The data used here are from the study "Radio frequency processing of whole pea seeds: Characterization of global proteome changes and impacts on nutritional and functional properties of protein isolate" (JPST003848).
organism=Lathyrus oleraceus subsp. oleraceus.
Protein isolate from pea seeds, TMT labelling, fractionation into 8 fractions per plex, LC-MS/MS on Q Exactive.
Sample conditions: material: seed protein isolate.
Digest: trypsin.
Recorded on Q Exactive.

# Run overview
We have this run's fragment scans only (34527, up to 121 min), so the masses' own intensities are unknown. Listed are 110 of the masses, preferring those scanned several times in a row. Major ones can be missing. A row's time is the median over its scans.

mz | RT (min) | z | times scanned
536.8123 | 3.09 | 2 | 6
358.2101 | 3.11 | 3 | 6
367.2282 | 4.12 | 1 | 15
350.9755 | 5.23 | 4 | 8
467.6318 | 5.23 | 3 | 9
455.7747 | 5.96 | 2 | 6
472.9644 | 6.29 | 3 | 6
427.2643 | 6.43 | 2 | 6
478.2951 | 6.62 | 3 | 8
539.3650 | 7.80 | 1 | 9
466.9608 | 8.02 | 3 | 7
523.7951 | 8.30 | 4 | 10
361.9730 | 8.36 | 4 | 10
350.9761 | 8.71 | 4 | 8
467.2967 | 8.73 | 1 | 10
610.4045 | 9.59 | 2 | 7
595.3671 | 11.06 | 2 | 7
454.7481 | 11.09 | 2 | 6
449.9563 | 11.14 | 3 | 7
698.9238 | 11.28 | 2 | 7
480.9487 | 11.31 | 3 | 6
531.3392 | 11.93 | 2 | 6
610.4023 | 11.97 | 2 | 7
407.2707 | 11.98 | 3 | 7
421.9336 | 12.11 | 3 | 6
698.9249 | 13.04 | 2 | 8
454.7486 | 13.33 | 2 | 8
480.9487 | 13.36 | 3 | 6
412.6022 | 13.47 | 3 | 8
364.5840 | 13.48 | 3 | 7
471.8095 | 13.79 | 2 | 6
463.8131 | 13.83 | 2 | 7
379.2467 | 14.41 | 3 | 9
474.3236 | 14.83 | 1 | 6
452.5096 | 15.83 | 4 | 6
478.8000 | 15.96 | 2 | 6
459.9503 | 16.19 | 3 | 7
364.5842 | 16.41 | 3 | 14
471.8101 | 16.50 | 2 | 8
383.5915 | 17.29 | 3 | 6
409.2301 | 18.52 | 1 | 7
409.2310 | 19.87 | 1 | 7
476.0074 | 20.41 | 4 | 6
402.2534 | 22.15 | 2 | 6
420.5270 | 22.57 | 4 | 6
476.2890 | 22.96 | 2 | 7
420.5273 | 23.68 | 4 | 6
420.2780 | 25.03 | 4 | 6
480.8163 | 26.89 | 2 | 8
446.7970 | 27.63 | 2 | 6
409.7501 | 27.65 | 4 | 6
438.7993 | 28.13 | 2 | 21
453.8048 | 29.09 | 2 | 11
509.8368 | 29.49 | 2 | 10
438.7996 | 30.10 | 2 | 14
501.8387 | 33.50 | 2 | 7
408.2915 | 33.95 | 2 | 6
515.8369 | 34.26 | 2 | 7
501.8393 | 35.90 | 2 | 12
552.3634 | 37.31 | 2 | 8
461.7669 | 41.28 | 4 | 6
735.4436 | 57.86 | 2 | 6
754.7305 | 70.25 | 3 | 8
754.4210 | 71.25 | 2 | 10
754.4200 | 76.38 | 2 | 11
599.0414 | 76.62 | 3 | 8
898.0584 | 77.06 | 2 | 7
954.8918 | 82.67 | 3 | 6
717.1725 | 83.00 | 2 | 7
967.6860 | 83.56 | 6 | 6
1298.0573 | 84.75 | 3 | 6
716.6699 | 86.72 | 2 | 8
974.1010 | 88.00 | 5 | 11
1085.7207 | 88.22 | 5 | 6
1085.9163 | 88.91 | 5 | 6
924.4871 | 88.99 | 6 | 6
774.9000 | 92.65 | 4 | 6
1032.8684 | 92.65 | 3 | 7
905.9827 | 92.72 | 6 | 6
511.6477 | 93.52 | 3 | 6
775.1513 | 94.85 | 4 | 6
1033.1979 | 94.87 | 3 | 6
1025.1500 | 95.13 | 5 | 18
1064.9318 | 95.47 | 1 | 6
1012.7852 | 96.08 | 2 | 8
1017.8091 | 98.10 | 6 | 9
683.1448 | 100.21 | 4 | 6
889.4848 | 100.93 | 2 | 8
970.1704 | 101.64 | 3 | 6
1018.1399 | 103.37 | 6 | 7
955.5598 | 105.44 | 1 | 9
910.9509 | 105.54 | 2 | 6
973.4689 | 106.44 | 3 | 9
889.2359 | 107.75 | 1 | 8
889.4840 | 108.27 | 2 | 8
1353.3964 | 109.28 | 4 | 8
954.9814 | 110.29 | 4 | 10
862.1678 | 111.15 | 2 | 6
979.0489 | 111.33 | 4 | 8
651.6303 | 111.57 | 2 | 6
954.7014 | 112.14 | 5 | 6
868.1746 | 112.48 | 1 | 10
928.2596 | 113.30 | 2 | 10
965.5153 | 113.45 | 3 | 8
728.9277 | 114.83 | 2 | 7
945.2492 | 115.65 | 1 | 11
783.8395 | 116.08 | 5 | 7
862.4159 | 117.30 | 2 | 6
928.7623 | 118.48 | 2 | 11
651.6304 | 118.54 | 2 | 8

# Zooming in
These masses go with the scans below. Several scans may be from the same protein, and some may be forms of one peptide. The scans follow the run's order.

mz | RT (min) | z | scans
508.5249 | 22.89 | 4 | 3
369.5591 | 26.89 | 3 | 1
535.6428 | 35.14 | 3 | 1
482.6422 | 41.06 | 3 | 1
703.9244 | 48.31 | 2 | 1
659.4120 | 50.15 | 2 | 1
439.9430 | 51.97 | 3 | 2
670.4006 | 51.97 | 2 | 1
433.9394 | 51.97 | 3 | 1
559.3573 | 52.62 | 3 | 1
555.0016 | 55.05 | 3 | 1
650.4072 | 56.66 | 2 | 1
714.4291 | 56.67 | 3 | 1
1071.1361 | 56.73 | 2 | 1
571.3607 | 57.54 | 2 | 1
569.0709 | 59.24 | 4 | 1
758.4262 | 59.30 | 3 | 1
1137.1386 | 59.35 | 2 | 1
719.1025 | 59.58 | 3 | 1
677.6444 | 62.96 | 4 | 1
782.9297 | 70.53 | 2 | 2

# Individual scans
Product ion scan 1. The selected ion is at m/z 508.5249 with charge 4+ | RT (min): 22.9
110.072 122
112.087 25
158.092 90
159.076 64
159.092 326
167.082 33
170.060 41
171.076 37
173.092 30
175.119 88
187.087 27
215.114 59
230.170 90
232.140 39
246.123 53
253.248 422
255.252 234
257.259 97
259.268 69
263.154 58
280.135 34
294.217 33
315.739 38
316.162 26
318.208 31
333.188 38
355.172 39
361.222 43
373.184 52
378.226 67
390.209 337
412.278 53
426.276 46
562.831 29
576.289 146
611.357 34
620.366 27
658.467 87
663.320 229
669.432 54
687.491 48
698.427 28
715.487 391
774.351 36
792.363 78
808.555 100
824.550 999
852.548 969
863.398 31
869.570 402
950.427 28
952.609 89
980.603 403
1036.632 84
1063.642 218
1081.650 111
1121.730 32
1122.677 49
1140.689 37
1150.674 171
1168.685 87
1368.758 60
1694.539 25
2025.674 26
Annotated peaks: y1 (175.119), y2 (232.140), y3 (333.188), y4 (390.209), y5 (576.289), y6 (663.320), y7 (792.363), y8 (863.398), y9 (950.427), b1++ (294.217), b2 (658.467), b3 (715.487), b4 (852.548), b5 (980.603), b6 (1081.650), b6+++ (361.222), b7 (1168.685), b8++ (620.366), b9 (1368.758), y1-NH3 (158.092), y2-NH3 (215.114), y3-NH3 (316.162), y4-NH3 (373.184), y5-NH3++ (280.135), y7-H2O (774.351), b6-H2O (1063.642), b7-H2O (1150.674), b8-H2O++ (611.357), a3 (687.491), a4 (824.550), a5 (952.609), a7 (1140.689), int. SA (159.076), imm H (110.072), imm R-NH3 (112.087), imm W (159.092), tag ion (230.170)
Interpretation: [TMT6plex]-K[TMT6plex]AGHQTSAESWGTGR, 99%
Source protein: 60S ribosomal protein L4 (KIW84_061902, A0A9D4W4E5)

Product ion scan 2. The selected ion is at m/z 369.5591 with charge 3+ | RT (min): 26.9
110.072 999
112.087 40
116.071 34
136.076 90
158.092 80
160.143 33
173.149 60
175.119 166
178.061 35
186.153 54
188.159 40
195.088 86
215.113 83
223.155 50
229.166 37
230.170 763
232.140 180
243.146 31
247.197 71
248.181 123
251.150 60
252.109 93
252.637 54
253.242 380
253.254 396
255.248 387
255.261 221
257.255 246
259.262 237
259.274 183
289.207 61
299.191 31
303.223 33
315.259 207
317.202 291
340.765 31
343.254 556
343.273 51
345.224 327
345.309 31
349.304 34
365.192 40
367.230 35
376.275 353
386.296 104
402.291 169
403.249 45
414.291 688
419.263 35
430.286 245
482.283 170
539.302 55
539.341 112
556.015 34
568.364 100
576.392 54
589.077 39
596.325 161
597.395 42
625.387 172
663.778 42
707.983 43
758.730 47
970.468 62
Annotated peaks: y1 (175.119), y2 (232.140), y3 (345.224), y4 (482.283), y5 (539.302), y6 (596.325), b1 (343.254), b2 (414.291), b4 (568.364), b5 (625.387), y1-NH3 (158.092), y2-NH3 (215.113), a1 (315.259), a2 (386.296), a5 (597.395), int. GH (195.088), int. HL-CO (223.155), int. HL (251.150), int. GGH (252.109), int. GGHL (365.192), imm H (110.072), imm R-NH3 (112.087), tag ion (230.170)
Interpretation: [TMT6plex]-LAPGGHLGR, 99%
Source protein: 60S ribosomal protein L4 (KIW84_061902, A0A9D4W4E5)

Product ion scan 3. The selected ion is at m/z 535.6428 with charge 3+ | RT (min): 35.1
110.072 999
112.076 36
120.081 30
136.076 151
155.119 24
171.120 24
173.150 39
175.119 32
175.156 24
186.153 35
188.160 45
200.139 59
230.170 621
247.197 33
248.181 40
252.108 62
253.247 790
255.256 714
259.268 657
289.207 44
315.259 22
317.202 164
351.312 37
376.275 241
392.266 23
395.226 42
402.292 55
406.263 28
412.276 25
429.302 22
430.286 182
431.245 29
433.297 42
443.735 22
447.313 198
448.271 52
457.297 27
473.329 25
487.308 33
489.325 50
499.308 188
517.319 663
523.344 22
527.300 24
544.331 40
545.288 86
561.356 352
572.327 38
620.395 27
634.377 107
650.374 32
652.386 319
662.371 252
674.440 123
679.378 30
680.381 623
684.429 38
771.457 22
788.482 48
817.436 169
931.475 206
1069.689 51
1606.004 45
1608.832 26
Annotated peaks: y1 (376.275), y2 (447.313), y3 (561.356), y4 (674.440), y5 (788.482), b1 (317.202), b2 (430.286), b3 (517.319), b4 (680.381), b5 (817.436), b6 (931.475), y2-H2O (429.302), y3-NH3 (544.331), y5-NH3 (771.457), b2-H2O (412.276), b3-H2O (499.308), b4-H2O (662.371), a1 (289.207), a2 (402.292), a3 (489.325), a4 (652.386), int. HN (252.108), imm H (110.072), imm Y (136.076), tag ion (230.170)
Interpretation: [TMT6plex]-SISYHNINAK[TMT6plex], 99%
Source protein: p54 protein (p54, O49927)

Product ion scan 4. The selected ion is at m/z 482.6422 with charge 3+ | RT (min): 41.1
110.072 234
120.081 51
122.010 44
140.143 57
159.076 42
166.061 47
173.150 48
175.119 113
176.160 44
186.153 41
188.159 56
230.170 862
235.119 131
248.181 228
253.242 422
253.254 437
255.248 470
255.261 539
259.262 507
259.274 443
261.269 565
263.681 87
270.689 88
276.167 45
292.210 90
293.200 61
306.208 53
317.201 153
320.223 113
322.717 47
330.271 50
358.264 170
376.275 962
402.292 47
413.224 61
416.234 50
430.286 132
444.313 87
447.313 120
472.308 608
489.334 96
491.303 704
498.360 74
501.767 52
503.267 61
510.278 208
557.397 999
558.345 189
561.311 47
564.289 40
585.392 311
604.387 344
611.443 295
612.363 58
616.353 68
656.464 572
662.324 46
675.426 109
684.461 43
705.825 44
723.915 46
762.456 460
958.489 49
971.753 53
Annotated peaks: y1 (376.275), y2 (491.303), y3 (604.387), y4 (675.426), y5 (762.456), b2 (472.308), b3 (585.392), b3++ (293.200), b4 (684.461), y1-H2O (358.264), a1 (330.271), a2 (444.313), a3 (557.397), a4 (656.464), tag ion (230.170)
Interpretation: K[TMT6plex]NIVSALDK[TMT6plex], 90%; else [TMT6plex]-KNIVSALDK[TMT6plex], 5%
Too few site-determining ions to place the modification firmly.
Source protein: p54 protein (p54, O49927)

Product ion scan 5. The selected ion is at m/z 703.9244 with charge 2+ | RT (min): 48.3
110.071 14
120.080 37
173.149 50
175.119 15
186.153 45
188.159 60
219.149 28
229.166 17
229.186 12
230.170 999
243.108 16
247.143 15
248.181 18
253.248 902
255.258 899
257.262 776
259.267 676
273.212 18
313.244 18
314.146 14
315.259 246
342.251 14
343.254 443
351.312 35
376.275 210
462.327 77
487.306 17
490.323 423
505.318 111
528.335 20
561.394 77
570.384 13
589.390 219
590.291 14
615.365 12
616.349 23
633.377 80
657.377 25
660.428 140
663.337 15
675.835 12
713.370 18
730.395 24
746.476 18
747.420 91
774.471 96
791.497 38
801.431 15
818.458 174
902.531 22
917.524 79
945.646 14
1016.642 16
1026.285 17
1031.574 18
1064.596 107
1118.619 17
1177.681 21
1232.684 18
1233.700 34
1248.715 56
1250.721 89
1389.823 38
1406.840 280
Annotated peaks: y1 (376.275), y2 (505.318), y3 (633.377), y4 (747.420), y5 (818.458), y6 (917.524), y7 (1064.596), b1 (343.254), b2 (490.323), b3 (589.390), b4 (660.428), b5 (774.471), b6 (902.531), b7 (1031.574), y2-H2O (487.306), y3-H2O (615.365), y3-NH3 (616.349), y4-NH3 (730.395), y5-NH3 (801.431), a1 (315.259), a2 (462.327), a3 (561.394), a5 (746.476), precursor (1406.840), int. ANQ (314.146), imm F (120.080), tag ion (230.170)
Interpretation: [TMT6plex]-LFVANQEK[TMT6plex], 99%
Source protein: Clathrin light chain (KIW84_015471, A0A9D5H0Z2)

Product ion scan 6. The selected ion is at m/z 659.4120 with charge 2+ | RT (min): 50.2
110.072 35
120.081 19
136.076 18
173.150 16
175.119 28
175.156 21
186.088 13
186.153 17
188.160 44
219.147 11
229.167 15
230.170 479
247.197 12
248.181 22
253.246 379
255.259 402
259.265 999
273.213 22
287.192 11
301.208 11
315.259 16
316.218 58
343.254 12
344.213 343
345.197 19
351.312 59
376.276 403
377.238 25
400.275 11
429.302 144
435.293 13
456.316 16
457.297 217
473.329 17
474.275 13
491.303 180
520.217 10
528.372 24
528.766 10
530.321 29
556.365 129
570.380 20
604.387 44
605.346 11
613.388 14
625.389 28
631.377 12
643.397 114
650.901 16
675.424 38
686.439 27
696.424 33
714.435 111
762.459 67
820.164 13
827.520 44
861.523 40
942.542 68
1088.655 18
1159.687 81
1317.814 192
Relative to scan 4, the neutral mass is about 128.10 Da lighter. The peaks in common include scan 4's y1, y2, y3, y4 and y5. Moved by the same mass: that scan's b2 to 344.213 (b1 here), b3 to 457.297 (b2 here), b4 to 556.365 (b3 here).
Annotated peaks: y1 (376.276), y2 (491.303), y3 (604.387), y4 (675.424), y5 (762.459), y6 (861.523), b1 (344.213), b2 (457.297), b3 (556.365), b4 (643.397), b5 (714.435), b6 (827.520), b7 (942.542), y2-NH3 (474.275), b4-H2O (625.389), b5-H2O (696.424), a1 (316.218), a2 (429.302), a3 (528.372), a5 (686.439), precursor-NH3++ (650.901), precursor (1317.814), tag ion (230.170)
Interpretation: [TMT6plex]-NIVSALDK[TMT6plex], 99%
Source protein: p54 protein (p54, O49927)

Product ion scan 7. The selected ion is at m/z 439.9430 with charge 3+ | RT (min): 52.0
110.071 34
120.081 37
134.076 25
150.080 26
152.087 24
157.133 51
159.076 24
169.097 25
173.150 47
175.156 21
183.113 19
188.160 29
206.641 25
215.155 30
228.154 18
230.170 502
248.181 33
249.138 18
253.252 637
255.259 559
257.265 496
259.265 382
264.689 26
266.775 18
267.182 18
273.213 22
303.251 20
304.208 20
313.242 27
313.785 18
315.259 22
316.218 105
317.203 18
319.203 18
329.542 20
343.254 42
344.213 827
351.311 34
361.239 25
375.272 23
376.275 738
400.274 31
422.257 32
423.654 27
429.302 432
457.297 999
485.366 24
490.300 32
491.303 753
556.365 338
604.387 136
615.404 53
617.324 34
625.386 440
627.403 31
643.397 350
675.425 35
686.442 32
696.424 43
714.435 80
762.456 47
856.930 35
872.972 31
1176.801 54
Same neutral mass as scan 6, in a different charge state, but 2 min later. Recurring here: that scan's b3, b4, b5, y1, y2, y3, y4 and y5.
Annotated peaks: y1 (376.275), y2 (491.303), y3 (604.387), y4 (675.425), y5 (762.456), b1 (344.213), b2 (457.297), b3 (556.365), b4 (643.397), b5 (714.435), y6-H2O++ (422.257), b4-H2O (625.386), b5-H2O (696.424), a1 (316.218), a2 (429.302), a4 (615.404), a5 (686.442), int. SA (159.076), tag ion (230.170)
Interpretation: [TMT6plex]-NIVSALDK[TMT6plex], 99%
Source protein: p54 protein (p54, O49927)

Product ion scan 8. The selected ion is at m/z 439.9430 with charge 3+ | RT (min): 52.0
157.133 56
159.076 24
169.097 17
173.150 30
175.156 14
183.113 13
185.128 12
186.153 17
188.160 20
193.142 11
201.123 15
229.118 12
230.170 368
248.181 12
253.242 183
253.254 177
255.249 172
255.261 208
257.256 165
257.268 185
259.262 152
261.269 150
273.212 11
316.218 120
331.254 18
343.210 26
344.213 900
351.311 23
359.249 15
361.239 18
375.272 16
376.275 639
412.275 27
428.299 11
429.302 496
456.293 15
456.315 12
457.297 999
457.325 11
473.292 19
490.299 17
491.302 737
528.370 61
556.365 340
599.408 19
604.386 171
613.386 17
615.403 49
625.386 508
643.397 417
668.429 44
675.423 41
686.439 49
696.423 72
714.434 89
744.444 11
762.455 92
Same precursor as scan 7 and at about the same time. Shared peaks include that scan's b3, b4, b5, y1, y2, y3, y4 and y5.
Annotated peaks: y1 (376.275), y2 (491.302), y3 (604.386), y4 (675.423), y5 (762.455), b1 (344.213), b2 (457.297), b3 (556.365), b4 (643.397), b5 (714.434), y1-NH3 (359.249), y2-H2O (473.292), y5-H2O (744.444), b4-H2O (625.386), b5-H2O (696.423), a1 (316.218), a2 (429.302), a3 (528.370), a4 (615.403), a5 (686.439), int. AL-CO (157.133), int. SA (159.076), int. AL (185.128), int. LD-CO (201.123), int. LD (229.118), tag ion (230.170)
Interpretation: [TMT6plex]-NIVSALDK[TMT6plex], 99%
Source protein: p54 protein (p54, O49927)

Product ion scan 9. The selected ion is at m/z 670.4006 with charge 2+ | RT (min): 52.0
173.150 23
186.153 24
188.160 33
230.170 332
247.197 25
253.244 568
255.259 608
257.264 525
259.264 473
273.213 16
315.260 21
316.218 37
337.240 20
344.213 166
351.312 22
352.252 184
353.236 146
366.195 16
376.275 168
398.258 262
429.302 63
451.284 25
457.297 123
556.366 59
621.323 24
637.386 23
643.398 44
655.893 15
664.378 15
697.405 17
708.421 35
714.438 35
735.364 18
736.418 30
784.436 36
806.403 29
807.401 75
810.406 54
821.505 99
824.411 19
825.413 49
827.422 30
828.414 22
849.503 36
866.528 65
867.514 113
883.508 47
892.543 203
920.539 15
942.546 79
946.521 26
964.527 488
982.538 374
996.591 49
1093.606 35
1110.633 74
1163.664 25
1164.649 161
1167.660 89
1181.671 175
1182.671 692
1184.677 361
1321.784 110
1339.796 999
Compared with scan 6, the neutral mass is about 21.98 Da heavier. Recurring here: scan 6's b1, b2, b3, b4, b5 and y1. Shifted by that mass: scan 6's b7 to 964.527, y4 to 697.405, y5 to 784.436, y6 to 883.508.
Annotated peaks: y1 (376.275), y4 (697.405), y5 (784.436), y6 (883.508), y7 (996.591), b1 (344.213), b2 (457.297), b3 (556.366), b4 (643.398), b5 (714.438), b7 (964.527), b7-H2O (946.521), a1 (316.218), a2 (429.302), precursor (1339.796), tag ion (230.170)
Interpretation: [TMT6plex]-NIVSALDK[TMT6plex] with a sodium ion in place of a proton (+21.982 Da); the site is not settled, 90%
Source protein: p54 protein (p54, O49927)

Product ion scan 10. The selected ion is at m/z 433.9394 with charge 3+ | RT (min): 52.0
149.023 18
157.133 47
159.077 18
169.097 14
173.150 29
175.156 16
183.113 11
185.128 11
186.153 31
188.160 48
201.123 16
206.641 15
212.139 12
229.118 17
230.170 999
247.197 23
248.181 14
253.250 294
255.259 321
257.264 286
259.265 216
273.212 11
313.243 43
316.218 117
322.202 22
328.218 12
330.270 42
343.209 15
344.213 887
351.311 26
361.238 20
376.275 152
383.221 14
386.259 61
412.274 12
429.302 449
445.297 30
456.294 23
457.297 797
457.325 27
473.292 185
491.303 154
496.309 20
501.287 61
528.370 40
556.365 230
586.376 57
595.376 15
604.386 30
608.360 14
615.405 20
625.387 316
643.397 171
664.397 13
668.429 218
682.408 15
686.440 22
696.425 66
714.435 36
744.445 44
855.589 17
Against scan 7, the neutral mass is about 18.01 Da lighter. The peaks in common include that scan's b1, b2, b3, b4, b5 and y1. Shifted by that mass: that scan's y2 to 473.292, y3 to 586.376, y5 to 744.445.
Annotated peaks: y1 (376.275), y2 (473.292), y3 (586.376), y5 (744.445), b1 (344.213), b2 (457.297), b3 (556.365), b4 (643.397), b5 (714.435), b4-H2O (625.387), b5-H2O (696.425), a1 (316.218), a2 (429.302), a3 (528.370), a4 (615.405), a5 (686.440), int. AL-CO (157.133), int. SA (159.077), int. AL (185.128), tag ion (230.170)
Interpretation: [TMT6plex]-NIVSALD[Dehydrated]K[TMT6plex], 75%
Source protein: p54 protein (p54, O49927), if the peptide is right

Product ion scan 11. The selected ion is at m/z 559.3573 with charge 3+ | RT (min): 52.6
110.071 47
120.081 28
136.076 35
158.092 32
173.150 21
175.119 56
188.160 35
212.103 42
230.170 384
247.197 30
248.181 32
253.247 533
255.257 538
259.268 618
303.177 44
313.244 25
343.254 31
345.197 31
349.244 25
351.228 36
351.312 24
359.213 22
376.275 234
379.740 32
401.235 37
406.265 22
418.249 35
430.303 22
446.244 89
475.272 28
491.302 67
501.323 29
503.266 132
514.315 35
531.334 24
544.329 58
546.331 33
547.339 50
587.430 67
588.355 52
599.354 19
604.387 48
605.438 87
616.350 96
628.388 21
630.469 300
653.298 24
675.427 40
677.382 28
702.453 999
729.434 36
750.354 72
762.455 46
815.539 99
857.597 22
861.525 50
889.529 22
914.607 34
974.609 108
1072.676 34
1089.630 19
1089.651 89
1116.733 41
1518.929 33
Compared with scan 4, this peptide measures about 230.15 Da heavier. Shared peaks include scan 4's y1, y2, y3, y4 and y5. Moved by the same mass: scan 4's b2 to 702.453, b3 to 815.539, b4 to 914.607.
Annotated peaks: y1 (376.275), y2 (491.302), y3 (604.387), y4 (675.427), y5 (762.455), y6 (861.525), y7 (974.609), y8 (1089.630), b1 (587.430), b2 (702.453), b3 (815.539), b4 (914.607), b5++ (501.323), b6 (1072.676), tag ion (230.170)
Interpretation: [TMT6plex]-K[TMT6plex]N[Deamidated]IVSALDK[TMT6plex], 99%
Source protein: p54 protein (p54, O49927)

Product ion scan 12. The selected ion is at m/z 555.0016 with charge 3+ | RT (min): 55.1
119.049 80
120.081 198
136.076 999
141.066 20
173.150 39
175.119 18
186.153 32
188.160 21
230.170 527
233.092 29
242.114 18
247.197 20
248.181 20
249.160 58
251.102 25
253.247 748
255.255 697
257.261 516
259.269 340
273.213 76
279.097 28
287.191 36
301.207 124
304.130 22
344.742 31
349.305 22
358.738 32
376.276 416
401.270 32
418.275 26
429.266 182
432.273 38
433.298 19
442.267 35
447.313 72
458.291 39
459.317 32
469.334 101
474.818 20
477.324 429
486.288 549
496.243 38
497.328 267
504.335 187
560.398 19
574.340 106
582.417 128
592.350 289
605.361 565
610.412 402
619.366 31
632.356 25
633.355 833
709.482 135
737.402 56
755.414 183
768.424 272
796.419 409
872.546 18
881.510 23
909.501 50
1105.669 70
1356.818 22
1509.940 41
Annotated peaks: y1 (376.276), y2 (447.313), y3 (504.335), b1 (287.191), b3 (497.328), b4 (610.412), b5 (709.482), b6 (872.546), a3 (469.334), a4 (582.417), imm Y (136.076), tag ion (230.170)
Interpretation: [TMT6plex]-GPLIVYGTEGAK[TMT6plex], 99%
Source protein: 60S ribosomal protein L4 (KIW84_061902, A0A9D4W4E5)
Another precursor seems to contribute: [TMT6plex]-AQGFYIYDTK[TMT6plex] (3+, m/z 555.31): b2 (429.266), y2 (477.324), b3 (486.288), y3 (592.350), b4 (633.355), y4 (755.414), b5 (796.419), b6 (909.501)

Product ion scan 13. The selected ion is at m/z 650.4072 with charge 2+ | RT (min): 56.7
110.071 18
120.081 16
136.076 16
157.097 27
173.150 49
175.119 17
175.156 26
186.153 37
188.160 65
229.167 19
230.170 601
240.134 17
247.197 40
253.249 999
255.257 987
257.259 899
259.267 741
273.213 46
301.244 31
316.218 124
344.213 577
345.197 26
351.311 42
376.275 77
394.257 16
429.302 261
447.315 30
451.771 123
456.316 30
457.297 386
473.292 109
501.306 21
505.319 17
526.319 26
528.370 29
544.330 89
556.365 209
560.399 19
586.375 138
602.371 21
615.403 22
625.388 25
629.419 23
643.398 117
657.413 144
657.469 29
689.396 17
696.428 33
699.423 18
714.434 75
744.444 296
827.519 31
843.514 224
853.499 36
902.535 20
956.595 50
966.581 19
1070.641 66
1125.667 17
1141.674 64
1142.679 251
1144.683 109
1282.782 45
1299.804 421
Compared with scan 7, the neutral mass is about 18.01 Da lighter. Shared peaks include that scan's b1, b2, b3, b4, b5 and y1. Moved by the same mass: scan 7's y2 to 473.292, y3 to 586.375, y4 to 657.413, y5 to 744.444.
Annotated peaks: y1 (376.275), y2 (473.292), y3 (586.375), y4 (657.413), y5 (744.444), y6 (843.514), y7 (956.595), b1 (344.213), b2 (457.297), b3 (556.365), b4 (643.398), b5 (714.434), b6 (827.519), b4-H2O (625.388), b5-H2O (696.428), a1 (316.218), a2 (429.302), a3 (528.370), a4 (615.403), precursor (1299.804), tag ion (230.170)
Interpretation: [TMT6plex]-NIVSALD[Dehydrated]K[TMT6plex], 90%
Source protein: p54 protein (p54, O49927)

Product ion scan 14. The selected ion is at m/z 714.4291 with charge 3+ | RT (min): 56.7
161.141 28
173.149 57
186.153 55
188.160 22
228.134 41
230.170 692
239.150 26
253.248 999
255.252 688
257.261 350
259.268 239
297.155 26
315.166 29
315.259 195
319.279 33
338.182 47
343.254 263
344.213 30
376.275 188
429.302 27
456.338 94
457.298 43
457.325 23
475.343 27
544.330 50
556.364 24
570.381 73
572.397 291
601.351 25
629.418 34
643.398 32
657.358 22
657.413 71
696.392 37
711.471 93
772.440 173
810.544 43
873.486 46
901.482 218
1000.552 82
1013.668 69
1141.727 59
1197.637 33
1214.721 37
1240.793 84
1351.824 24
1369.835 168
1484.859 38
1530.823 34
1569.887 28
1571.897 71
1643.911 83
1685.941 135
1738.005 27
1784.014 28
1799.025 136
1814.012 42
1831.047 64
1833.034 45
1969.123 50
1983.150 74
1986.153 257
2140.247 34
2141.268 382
Annotated peaks: y1 (376.275), y2 (475.343), y3 (572.397), y7 (1013.668), y8 (1141.727), y9 (1240.793), y10 (1369.835), y11 (1484.859), y12 (1571.897), y13 (1685.941), y14 (1799.025), b1 (343.254), b2 (456.338), b3 (570.381), b4 (657.413), b5 (772.440), b6 (901.482), b7 (1000.552), b12 (1569.887), y4-NH3 (711.471), y5-NH3 (810.544), y10-H2O (1351.824), b9-H2O (1197.637), a1 (315.259), a4 (629.418), a6 (873.486), precursor (2141.268), int. INS-H2O (297.155), int. INS (315.166), tag ion (230.170)
Interpretation: [TMT6plex]-IINSDEVQSVVRPVK[TMT6plex], 99%
Source protein: 60S ribosomal protein L4 (KIW84_061902, A0A9D4W4E5)

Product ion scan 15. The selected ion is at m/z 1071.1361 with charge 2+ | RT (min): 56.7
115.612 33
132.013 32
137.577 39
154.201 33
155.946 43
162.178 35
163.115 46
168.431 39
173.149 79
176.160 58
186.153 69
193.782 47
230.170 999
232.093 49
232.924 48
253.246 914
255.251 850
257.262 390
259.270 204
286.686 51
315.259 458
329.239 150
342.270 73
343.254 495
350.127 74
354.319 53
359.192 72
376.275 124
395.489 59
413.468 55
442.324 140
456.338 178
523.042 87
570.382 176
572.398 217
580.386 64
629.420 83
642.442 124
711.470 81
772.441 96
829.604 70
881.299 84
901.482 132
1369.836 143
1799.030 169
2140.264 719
The same neutral mass as scan 14, at another charge and at about the same time. The peaks in common include that scan's b2, b3, b5, b6, y1, y3, y10 and y14.
Annotated peaks: y1 (376.275), y3 (572.398), y10 (1369.836), y14 (1799.030), b1 (343.254), b2 (456.338), b3 (570.382), b5 (772.441), b6 (901.482), y4-NH3 (711.470), a1 (315.259), tag ion (230.170)
Interpretation: [TMT6plex]-IINSDEVQSVVRPVK[TMT6plex], 99%
Source protein: 60S ribosomal protein L4 (KIW84_061902, A0A9D4W4E5)

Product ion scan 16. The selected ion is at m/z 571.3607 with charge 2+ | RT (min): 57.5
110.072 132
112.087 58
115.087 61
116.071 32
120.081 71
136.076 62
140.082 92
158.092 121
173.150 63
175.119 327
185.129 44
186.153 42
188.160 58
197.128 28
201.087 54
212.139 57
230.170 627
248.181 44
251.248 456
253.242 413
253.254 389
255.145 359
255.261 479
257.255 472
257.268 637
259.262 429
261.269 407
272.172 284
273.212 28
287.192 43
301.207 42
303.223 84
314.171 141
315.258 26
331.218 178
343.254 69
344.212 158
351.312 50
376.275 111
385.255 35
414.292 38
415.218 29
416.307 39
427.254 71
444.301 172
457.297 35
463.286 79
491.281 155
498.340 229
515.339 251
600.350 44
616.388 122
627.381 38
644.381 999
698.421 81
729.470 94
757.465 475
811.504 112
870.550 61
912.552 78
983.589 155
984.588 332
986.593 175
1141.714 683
Annotated peaks: y1 (175.119), y2 (272.172), y3 (385.255), y4 (498.340), y5 (627.381), y6 (698.421), y7 (811.504), b1 (331.218), b2 (444.301), b3 (515.339), b4 (644.381), b5 (757.465), b6 (870.550), y1-NH3 (158.092), y2-NH3 (255.145), a1 (303.223), a2 (416.307), a4 (616.388), a5 (729.470), precursor (1141.714), int. IAE (314.171), int. IAEL (427.254), imm R-NH3 (112.087), tag ion (230.170)
Interpretation: [TMT6plex]-TIAELIPR, 99%
Source protein: Clathrin light chain (KIW84_015471, A0A9D5H0Z2)

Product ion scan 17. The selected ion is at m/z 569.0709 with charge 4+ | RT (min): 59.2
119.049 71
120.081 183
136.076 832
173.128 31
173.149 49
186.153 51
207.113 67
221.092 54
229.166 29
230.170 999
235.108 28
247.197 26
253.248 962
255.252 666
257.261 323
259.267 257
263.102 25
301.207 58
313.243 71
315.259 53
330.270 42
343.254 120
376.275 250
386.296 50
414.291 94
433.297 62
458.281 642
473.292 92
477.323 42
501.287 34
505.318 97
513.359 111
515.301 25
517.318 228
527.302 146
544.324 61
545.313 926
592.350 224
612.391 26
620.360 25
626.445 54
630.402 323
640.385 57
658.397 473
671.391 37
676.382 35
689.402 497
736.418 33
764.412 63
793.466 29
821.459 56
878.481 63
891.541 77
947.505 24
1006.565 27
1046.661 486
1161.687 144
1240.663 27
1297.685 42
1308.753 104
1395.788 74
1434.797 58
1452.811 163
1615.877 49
Annotated peaks: y1 (376.275), y2 (505.318), y3 (592.350), y4 (689.402), y5 (1046.661), y6 (1161.687), y7 (1308.753), y8 (1395.788), y9 (1452.811), y10 (1615.877), b1 (343.254), b2 (458.281), b3 (545.313), b4 (658.397), b5 (821.459), b6 (878.481), y4-H2O (671.391), y9-H2O (1434.797), b3-H2O (527.302), b4-H2O (640.385), b7-H2O (947.505), a1 (315.259), a3 (517.318), a4 (630.402), a5 (793.466), int. SF-CO (207.113), int. YG (221.092), int. SF (235.108), int. FD (263.102), int. DK[TMT6plex] (473.292), int. FDK[TMT6plex] (620.360), imm F (120.081), imm Y (136.076), tag ion (230.170)
Interpretation: [TMT6plex]-LDSIYGSFDK[TMT6plex]PSEK[TMT6plex], 99%
Source protein: 60S ribosomal protein L4 (KIW84_061902, A0A9D4W4E5)

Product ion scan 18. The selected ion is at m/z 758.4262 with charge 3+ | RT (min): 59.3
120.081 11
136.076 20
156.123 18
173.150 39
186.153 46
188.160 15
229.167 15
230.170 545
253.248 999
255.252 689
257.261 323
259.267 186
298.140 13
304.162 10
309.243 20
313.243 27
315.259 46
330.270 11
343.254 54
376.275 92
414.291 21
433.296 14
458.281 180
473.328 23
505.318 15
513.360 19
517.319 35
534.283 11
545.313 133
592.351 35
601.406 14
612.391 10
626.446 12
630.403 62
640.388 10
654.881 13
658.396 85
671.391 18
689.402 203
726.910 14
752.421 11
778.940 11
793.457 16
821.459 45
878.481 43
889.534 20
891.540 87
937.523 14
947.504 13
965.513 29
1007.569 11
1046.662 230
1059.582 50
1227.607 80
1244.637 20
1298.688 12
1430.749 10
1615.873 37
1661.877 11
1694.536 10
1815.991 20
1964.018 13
The same neutral mass as scan 17, in a different charge state and at about the same time. Shared peaks include scan 17's b5, b6, y1, y2, y3, y4, y5 and y10.
Annotated peaks: y1 (376.275), y2 (505.318), y3 (592.351), y4 (689.402), y5 (1046.662), y7++ (654.881), y9++ (726.910), y10 (1615.873), y12 (1815.991), b1 (343.254), b2 (458.281), b3 (545.313), b4 (658.396), b5 (821.459), b6 (878.481), b7 (965.513), b9 (1227.607), y4-H2O (671.391), b4-H2O (640.388), b7-H2O (947.504), a1 (315.259), a3 (517.319), a4 (630.403), a7 (937.523), precursor-H2O+++ (752.421), imm F (120.081), imm Y (136.076), tag ion (230.170)
Interpretation: [TMT6plex]-LDSIYGSFDK[TMT6plex]PSEK[TMT6plex], 99%
Source protein: 60S ribosomal protein L4 (KIW84_061902, A0A9D4W4E5)

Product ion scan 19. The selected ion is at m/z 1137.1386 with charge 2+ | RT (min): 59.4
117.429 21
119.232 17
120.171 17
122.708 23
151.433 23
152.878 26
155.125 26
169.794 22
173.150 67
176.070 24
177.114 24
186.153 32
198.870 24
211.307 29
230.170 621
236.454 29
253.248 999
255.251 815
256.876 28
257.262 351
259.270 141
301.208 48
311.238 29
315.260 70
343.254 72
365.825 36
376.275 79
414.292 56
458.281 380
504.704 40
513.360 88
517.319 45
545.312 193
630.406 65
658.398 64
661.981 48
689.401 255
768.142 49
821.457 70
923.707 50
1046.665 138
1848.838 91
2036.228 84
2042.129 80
The same neutral mass as scan 18, in a different charge state and at about the same time. Recurring here: that scan's b1, b2, b3, b4, b5, y1, y4 and y5.
Annotated peaks: y1 (376.275), y4 (689.401), y5 (1046.665), b1 (343.254), b2 (458.281), b3 (545.312), b4 (658.398), b5 (821.457), a1 (315.260), a3 (517.319), a4 (630.406), tag ion (230.170)
Interpretation: [TMT6plex]-LDSIYGSFDK[TMT6plex]PSEK[TMT6plex], 99%
Source protein: 60S ribosomal protein L4 (KIW84_061902, A0A9D4W4E5)

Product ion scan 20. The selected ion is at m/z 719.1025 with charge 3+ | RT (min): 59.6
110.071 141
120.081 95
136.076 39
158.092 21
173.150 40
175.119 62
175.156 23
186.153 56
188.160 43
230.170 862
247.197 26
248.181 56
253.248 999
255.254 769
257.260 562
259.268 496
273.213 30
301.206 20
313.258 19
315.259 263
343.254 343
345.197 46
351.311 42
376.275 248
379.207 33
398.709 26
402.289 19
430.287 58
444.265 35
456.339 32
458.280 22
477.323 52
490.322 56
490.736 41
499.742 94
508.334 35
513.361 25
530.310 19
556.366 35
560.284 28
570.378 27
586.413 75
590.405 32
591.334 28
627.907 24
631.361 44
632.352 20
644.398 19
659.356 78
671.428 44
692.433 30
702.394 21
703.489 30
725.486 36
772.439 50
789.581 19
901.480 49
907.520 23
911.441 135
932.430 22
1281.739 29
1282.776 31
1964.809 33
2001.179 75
Annotated peaks: y1 (376.275), y3 (586.413), y9++ (627.907), y10++ (692.433), b1 (343.254), b2 (456.339), b3 (570.378), b5 (772.439), b6 (901.480), y4-NH3 (725.486), a1 (315.259), tag ion (230.170)
Interpretation: [TMT6plex]-IINSDEVQSVVRPIK[TMT6plex], 85%
Source protein: a variant or close relative of 60S ribosomal protein L4 (KIW84_061902, A0A9D4W4E5)

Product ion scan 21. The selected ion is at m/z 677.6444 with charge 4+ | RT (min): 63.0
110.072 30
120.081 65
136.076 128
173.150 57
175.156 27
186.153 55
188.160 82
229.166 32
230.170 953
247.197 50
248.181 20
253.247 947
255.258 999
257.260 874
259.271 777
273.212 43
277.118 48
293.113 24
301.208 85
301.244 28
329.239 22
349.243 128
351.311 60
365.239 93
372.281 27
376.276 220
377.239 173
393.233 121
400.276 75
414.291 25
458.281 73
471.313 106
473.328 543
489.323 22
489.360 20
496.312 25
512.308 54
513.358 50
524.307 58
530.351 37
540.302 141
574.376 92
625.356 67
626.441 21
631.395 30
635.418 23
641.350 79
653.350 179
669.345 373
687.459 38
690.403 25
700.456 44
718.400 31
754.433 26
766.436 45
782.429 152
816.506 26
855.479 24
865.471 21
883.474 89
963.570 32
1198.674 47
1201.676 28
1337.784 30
Annotated peaks: no ion series assigned
Interpretation: none found

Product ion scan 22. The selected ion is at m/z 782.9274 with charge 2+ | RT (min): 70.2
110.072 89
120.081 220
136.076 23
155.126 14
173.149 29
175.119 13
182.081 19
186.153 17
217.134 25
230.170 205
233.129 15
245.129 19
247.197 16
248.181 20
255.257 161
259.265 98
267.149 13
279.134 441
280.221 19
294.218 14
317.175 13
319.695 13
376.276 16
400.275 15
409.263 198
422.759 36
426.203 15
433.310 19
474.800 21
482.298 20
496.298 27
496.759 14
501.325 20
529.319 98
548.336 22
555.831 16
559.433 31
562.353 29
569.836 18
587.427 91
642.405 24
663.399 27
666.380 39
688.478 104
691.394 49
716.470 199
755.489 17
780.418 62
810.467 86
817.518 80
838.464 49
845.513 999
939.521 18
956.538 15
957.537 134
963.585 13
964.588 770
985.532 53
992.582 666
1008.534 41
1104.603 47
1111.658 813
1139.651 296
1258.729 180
Annotated peaks: y1 (182.081), y2 (279.134), y3 (426.203), b1 (587.427), b2 (716.470), b3 (845.513), b4 (992.582), b5 (1139.651), a1 (559.433), a2 (688.478), a3 (817.518), a4 (964.588), a5 (1111.658), int. FP-CO (217.134), int. FP (245.129), imm F (120.081), imm Y (136.076), tag ion (230.170)
Interpretation: [TMT6plex]-K[TMT6plex]EEFFFPY, 99%
Source protein: p54 protein (p54, O49927)

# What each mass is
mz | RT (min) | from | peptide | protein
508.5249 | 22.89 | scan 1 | [TMT6plex]-K[TMT6plex]AGHQTSAESWGTGR | 60S ribosomal protein L4 (A0A9D4W4E5)
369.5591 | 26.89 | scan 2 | [TMT6plex]-LAPGGHLGR | 60S ribosomal protein L4 (A0A9D4W4E5)
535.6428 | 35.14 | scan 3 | [TMT6plex]-SISYHNINAK[TMT6plex] | p54
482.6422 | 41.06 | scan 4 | K[TMT6plex]NIVSALDK[TMT6plex] (site uncertain) | p54
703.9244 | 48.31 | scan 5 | [TMT6plex]-LFVANQEK[TMT6plex] | Clathrin light chain (A0A9D5H0Z2)
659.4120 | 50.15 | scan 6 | [TMT6plex]-NIVSALDK[TMT6plex] | p54
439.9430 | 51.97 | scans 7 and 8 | [TMT6plex]-NIVSALDK[TMT6plex] | p54
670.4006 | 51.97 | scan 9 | [TMT6plex]-NIVSALDK[TMT6plex] and a sodium ion in place of a proton (+21.982 Da), position not fixed by the fragments | p54
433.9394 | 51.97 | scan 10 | [TMT6plex]-NIVSALD[Dehydrated]K[TMT6plex] (uncertain) | p54, if the peptide is right
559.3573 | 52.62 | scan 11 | [TMT6plex]-K[TMT6plex]N[Deamidated]IVSALDK[TMT6plex] | p54
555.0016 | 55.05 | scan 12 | [TMT6plex]-GPLIVYGTEGAK[TMT6plex] | 60S ribosomal protein L4 (A0A9D4W4E5)
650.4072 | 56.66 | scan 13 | [TMT6plex]-NIVSALD[Dehydrated]K[TMT6plex] | p54
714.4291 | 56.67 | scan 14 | [TMT6plex]-IINSDEVQSVVRPVK[TMT6plex] | 60S ribosomal protein L4 (A0A9D4W4E5)
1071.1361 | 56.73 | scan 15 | [TMT6plex]-IINSDEVQSVVRPVK[TMT6plex] | 60S ribosomal protein L4 (A0A9D4W4E5)
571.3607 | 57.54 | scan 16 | [TMT6plex]-TIAELIPR | Clathrin light chain (A0A9D5H0Z2)
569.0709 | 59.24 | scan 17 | [TMT6plex]-LDSIYGSFDK[TMT6plex]PSEK[TMT6plex] | 60S ribosomal protein L4 (A0A9D4W4E5)
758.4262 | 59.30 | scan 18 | [TMT6plex]-LDSIYGSFDK[TMT6plex]PSEK[TMT6plex] | 60S ribosomal protein L4 (A0A9D4W4E5)
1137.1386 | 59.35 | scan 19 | [TMT6plex]-LDSIYGSFDK[TMT6plex]PSEK[TMT6plex] | 60S ribosomal protein L4 (A0A9D4W4E5)
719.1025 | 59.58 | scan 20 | [TMT6plex]-IINSDEVQSVVRPIK[TMT6plex] | a variant or close relative of 60S ribosomal protein L4 (A0A9D4W4E5)
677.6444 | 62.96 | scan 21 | no label | -
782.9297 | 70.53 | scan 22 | [TMT6plex]-K[TMT6plex]EEFFFPY | p54

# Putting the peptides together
- Scans 1, 2, 12, 14, 15, 17, 18, 19 and 20: 6 peptides of 60S ribosomal protein L4 (KIW84_061902, A0A9D4W4E5) or of its close relatives.
- Scans 3, 4, 6, 7, 8, 9, 11, 13 and 22: 4 peptides of p54 protein (p54, O49927). These scans cover residues 378-387, 433-441 and 462-469 of its 483 residues. Scan 10 may belong here too.
- Scans 5 and 16: 2 peptides of Clathrin light chain (KIW84_015471, A0A9D5H0Z2). These scans cover residues 173-180 and 192-199 of its 314 residues.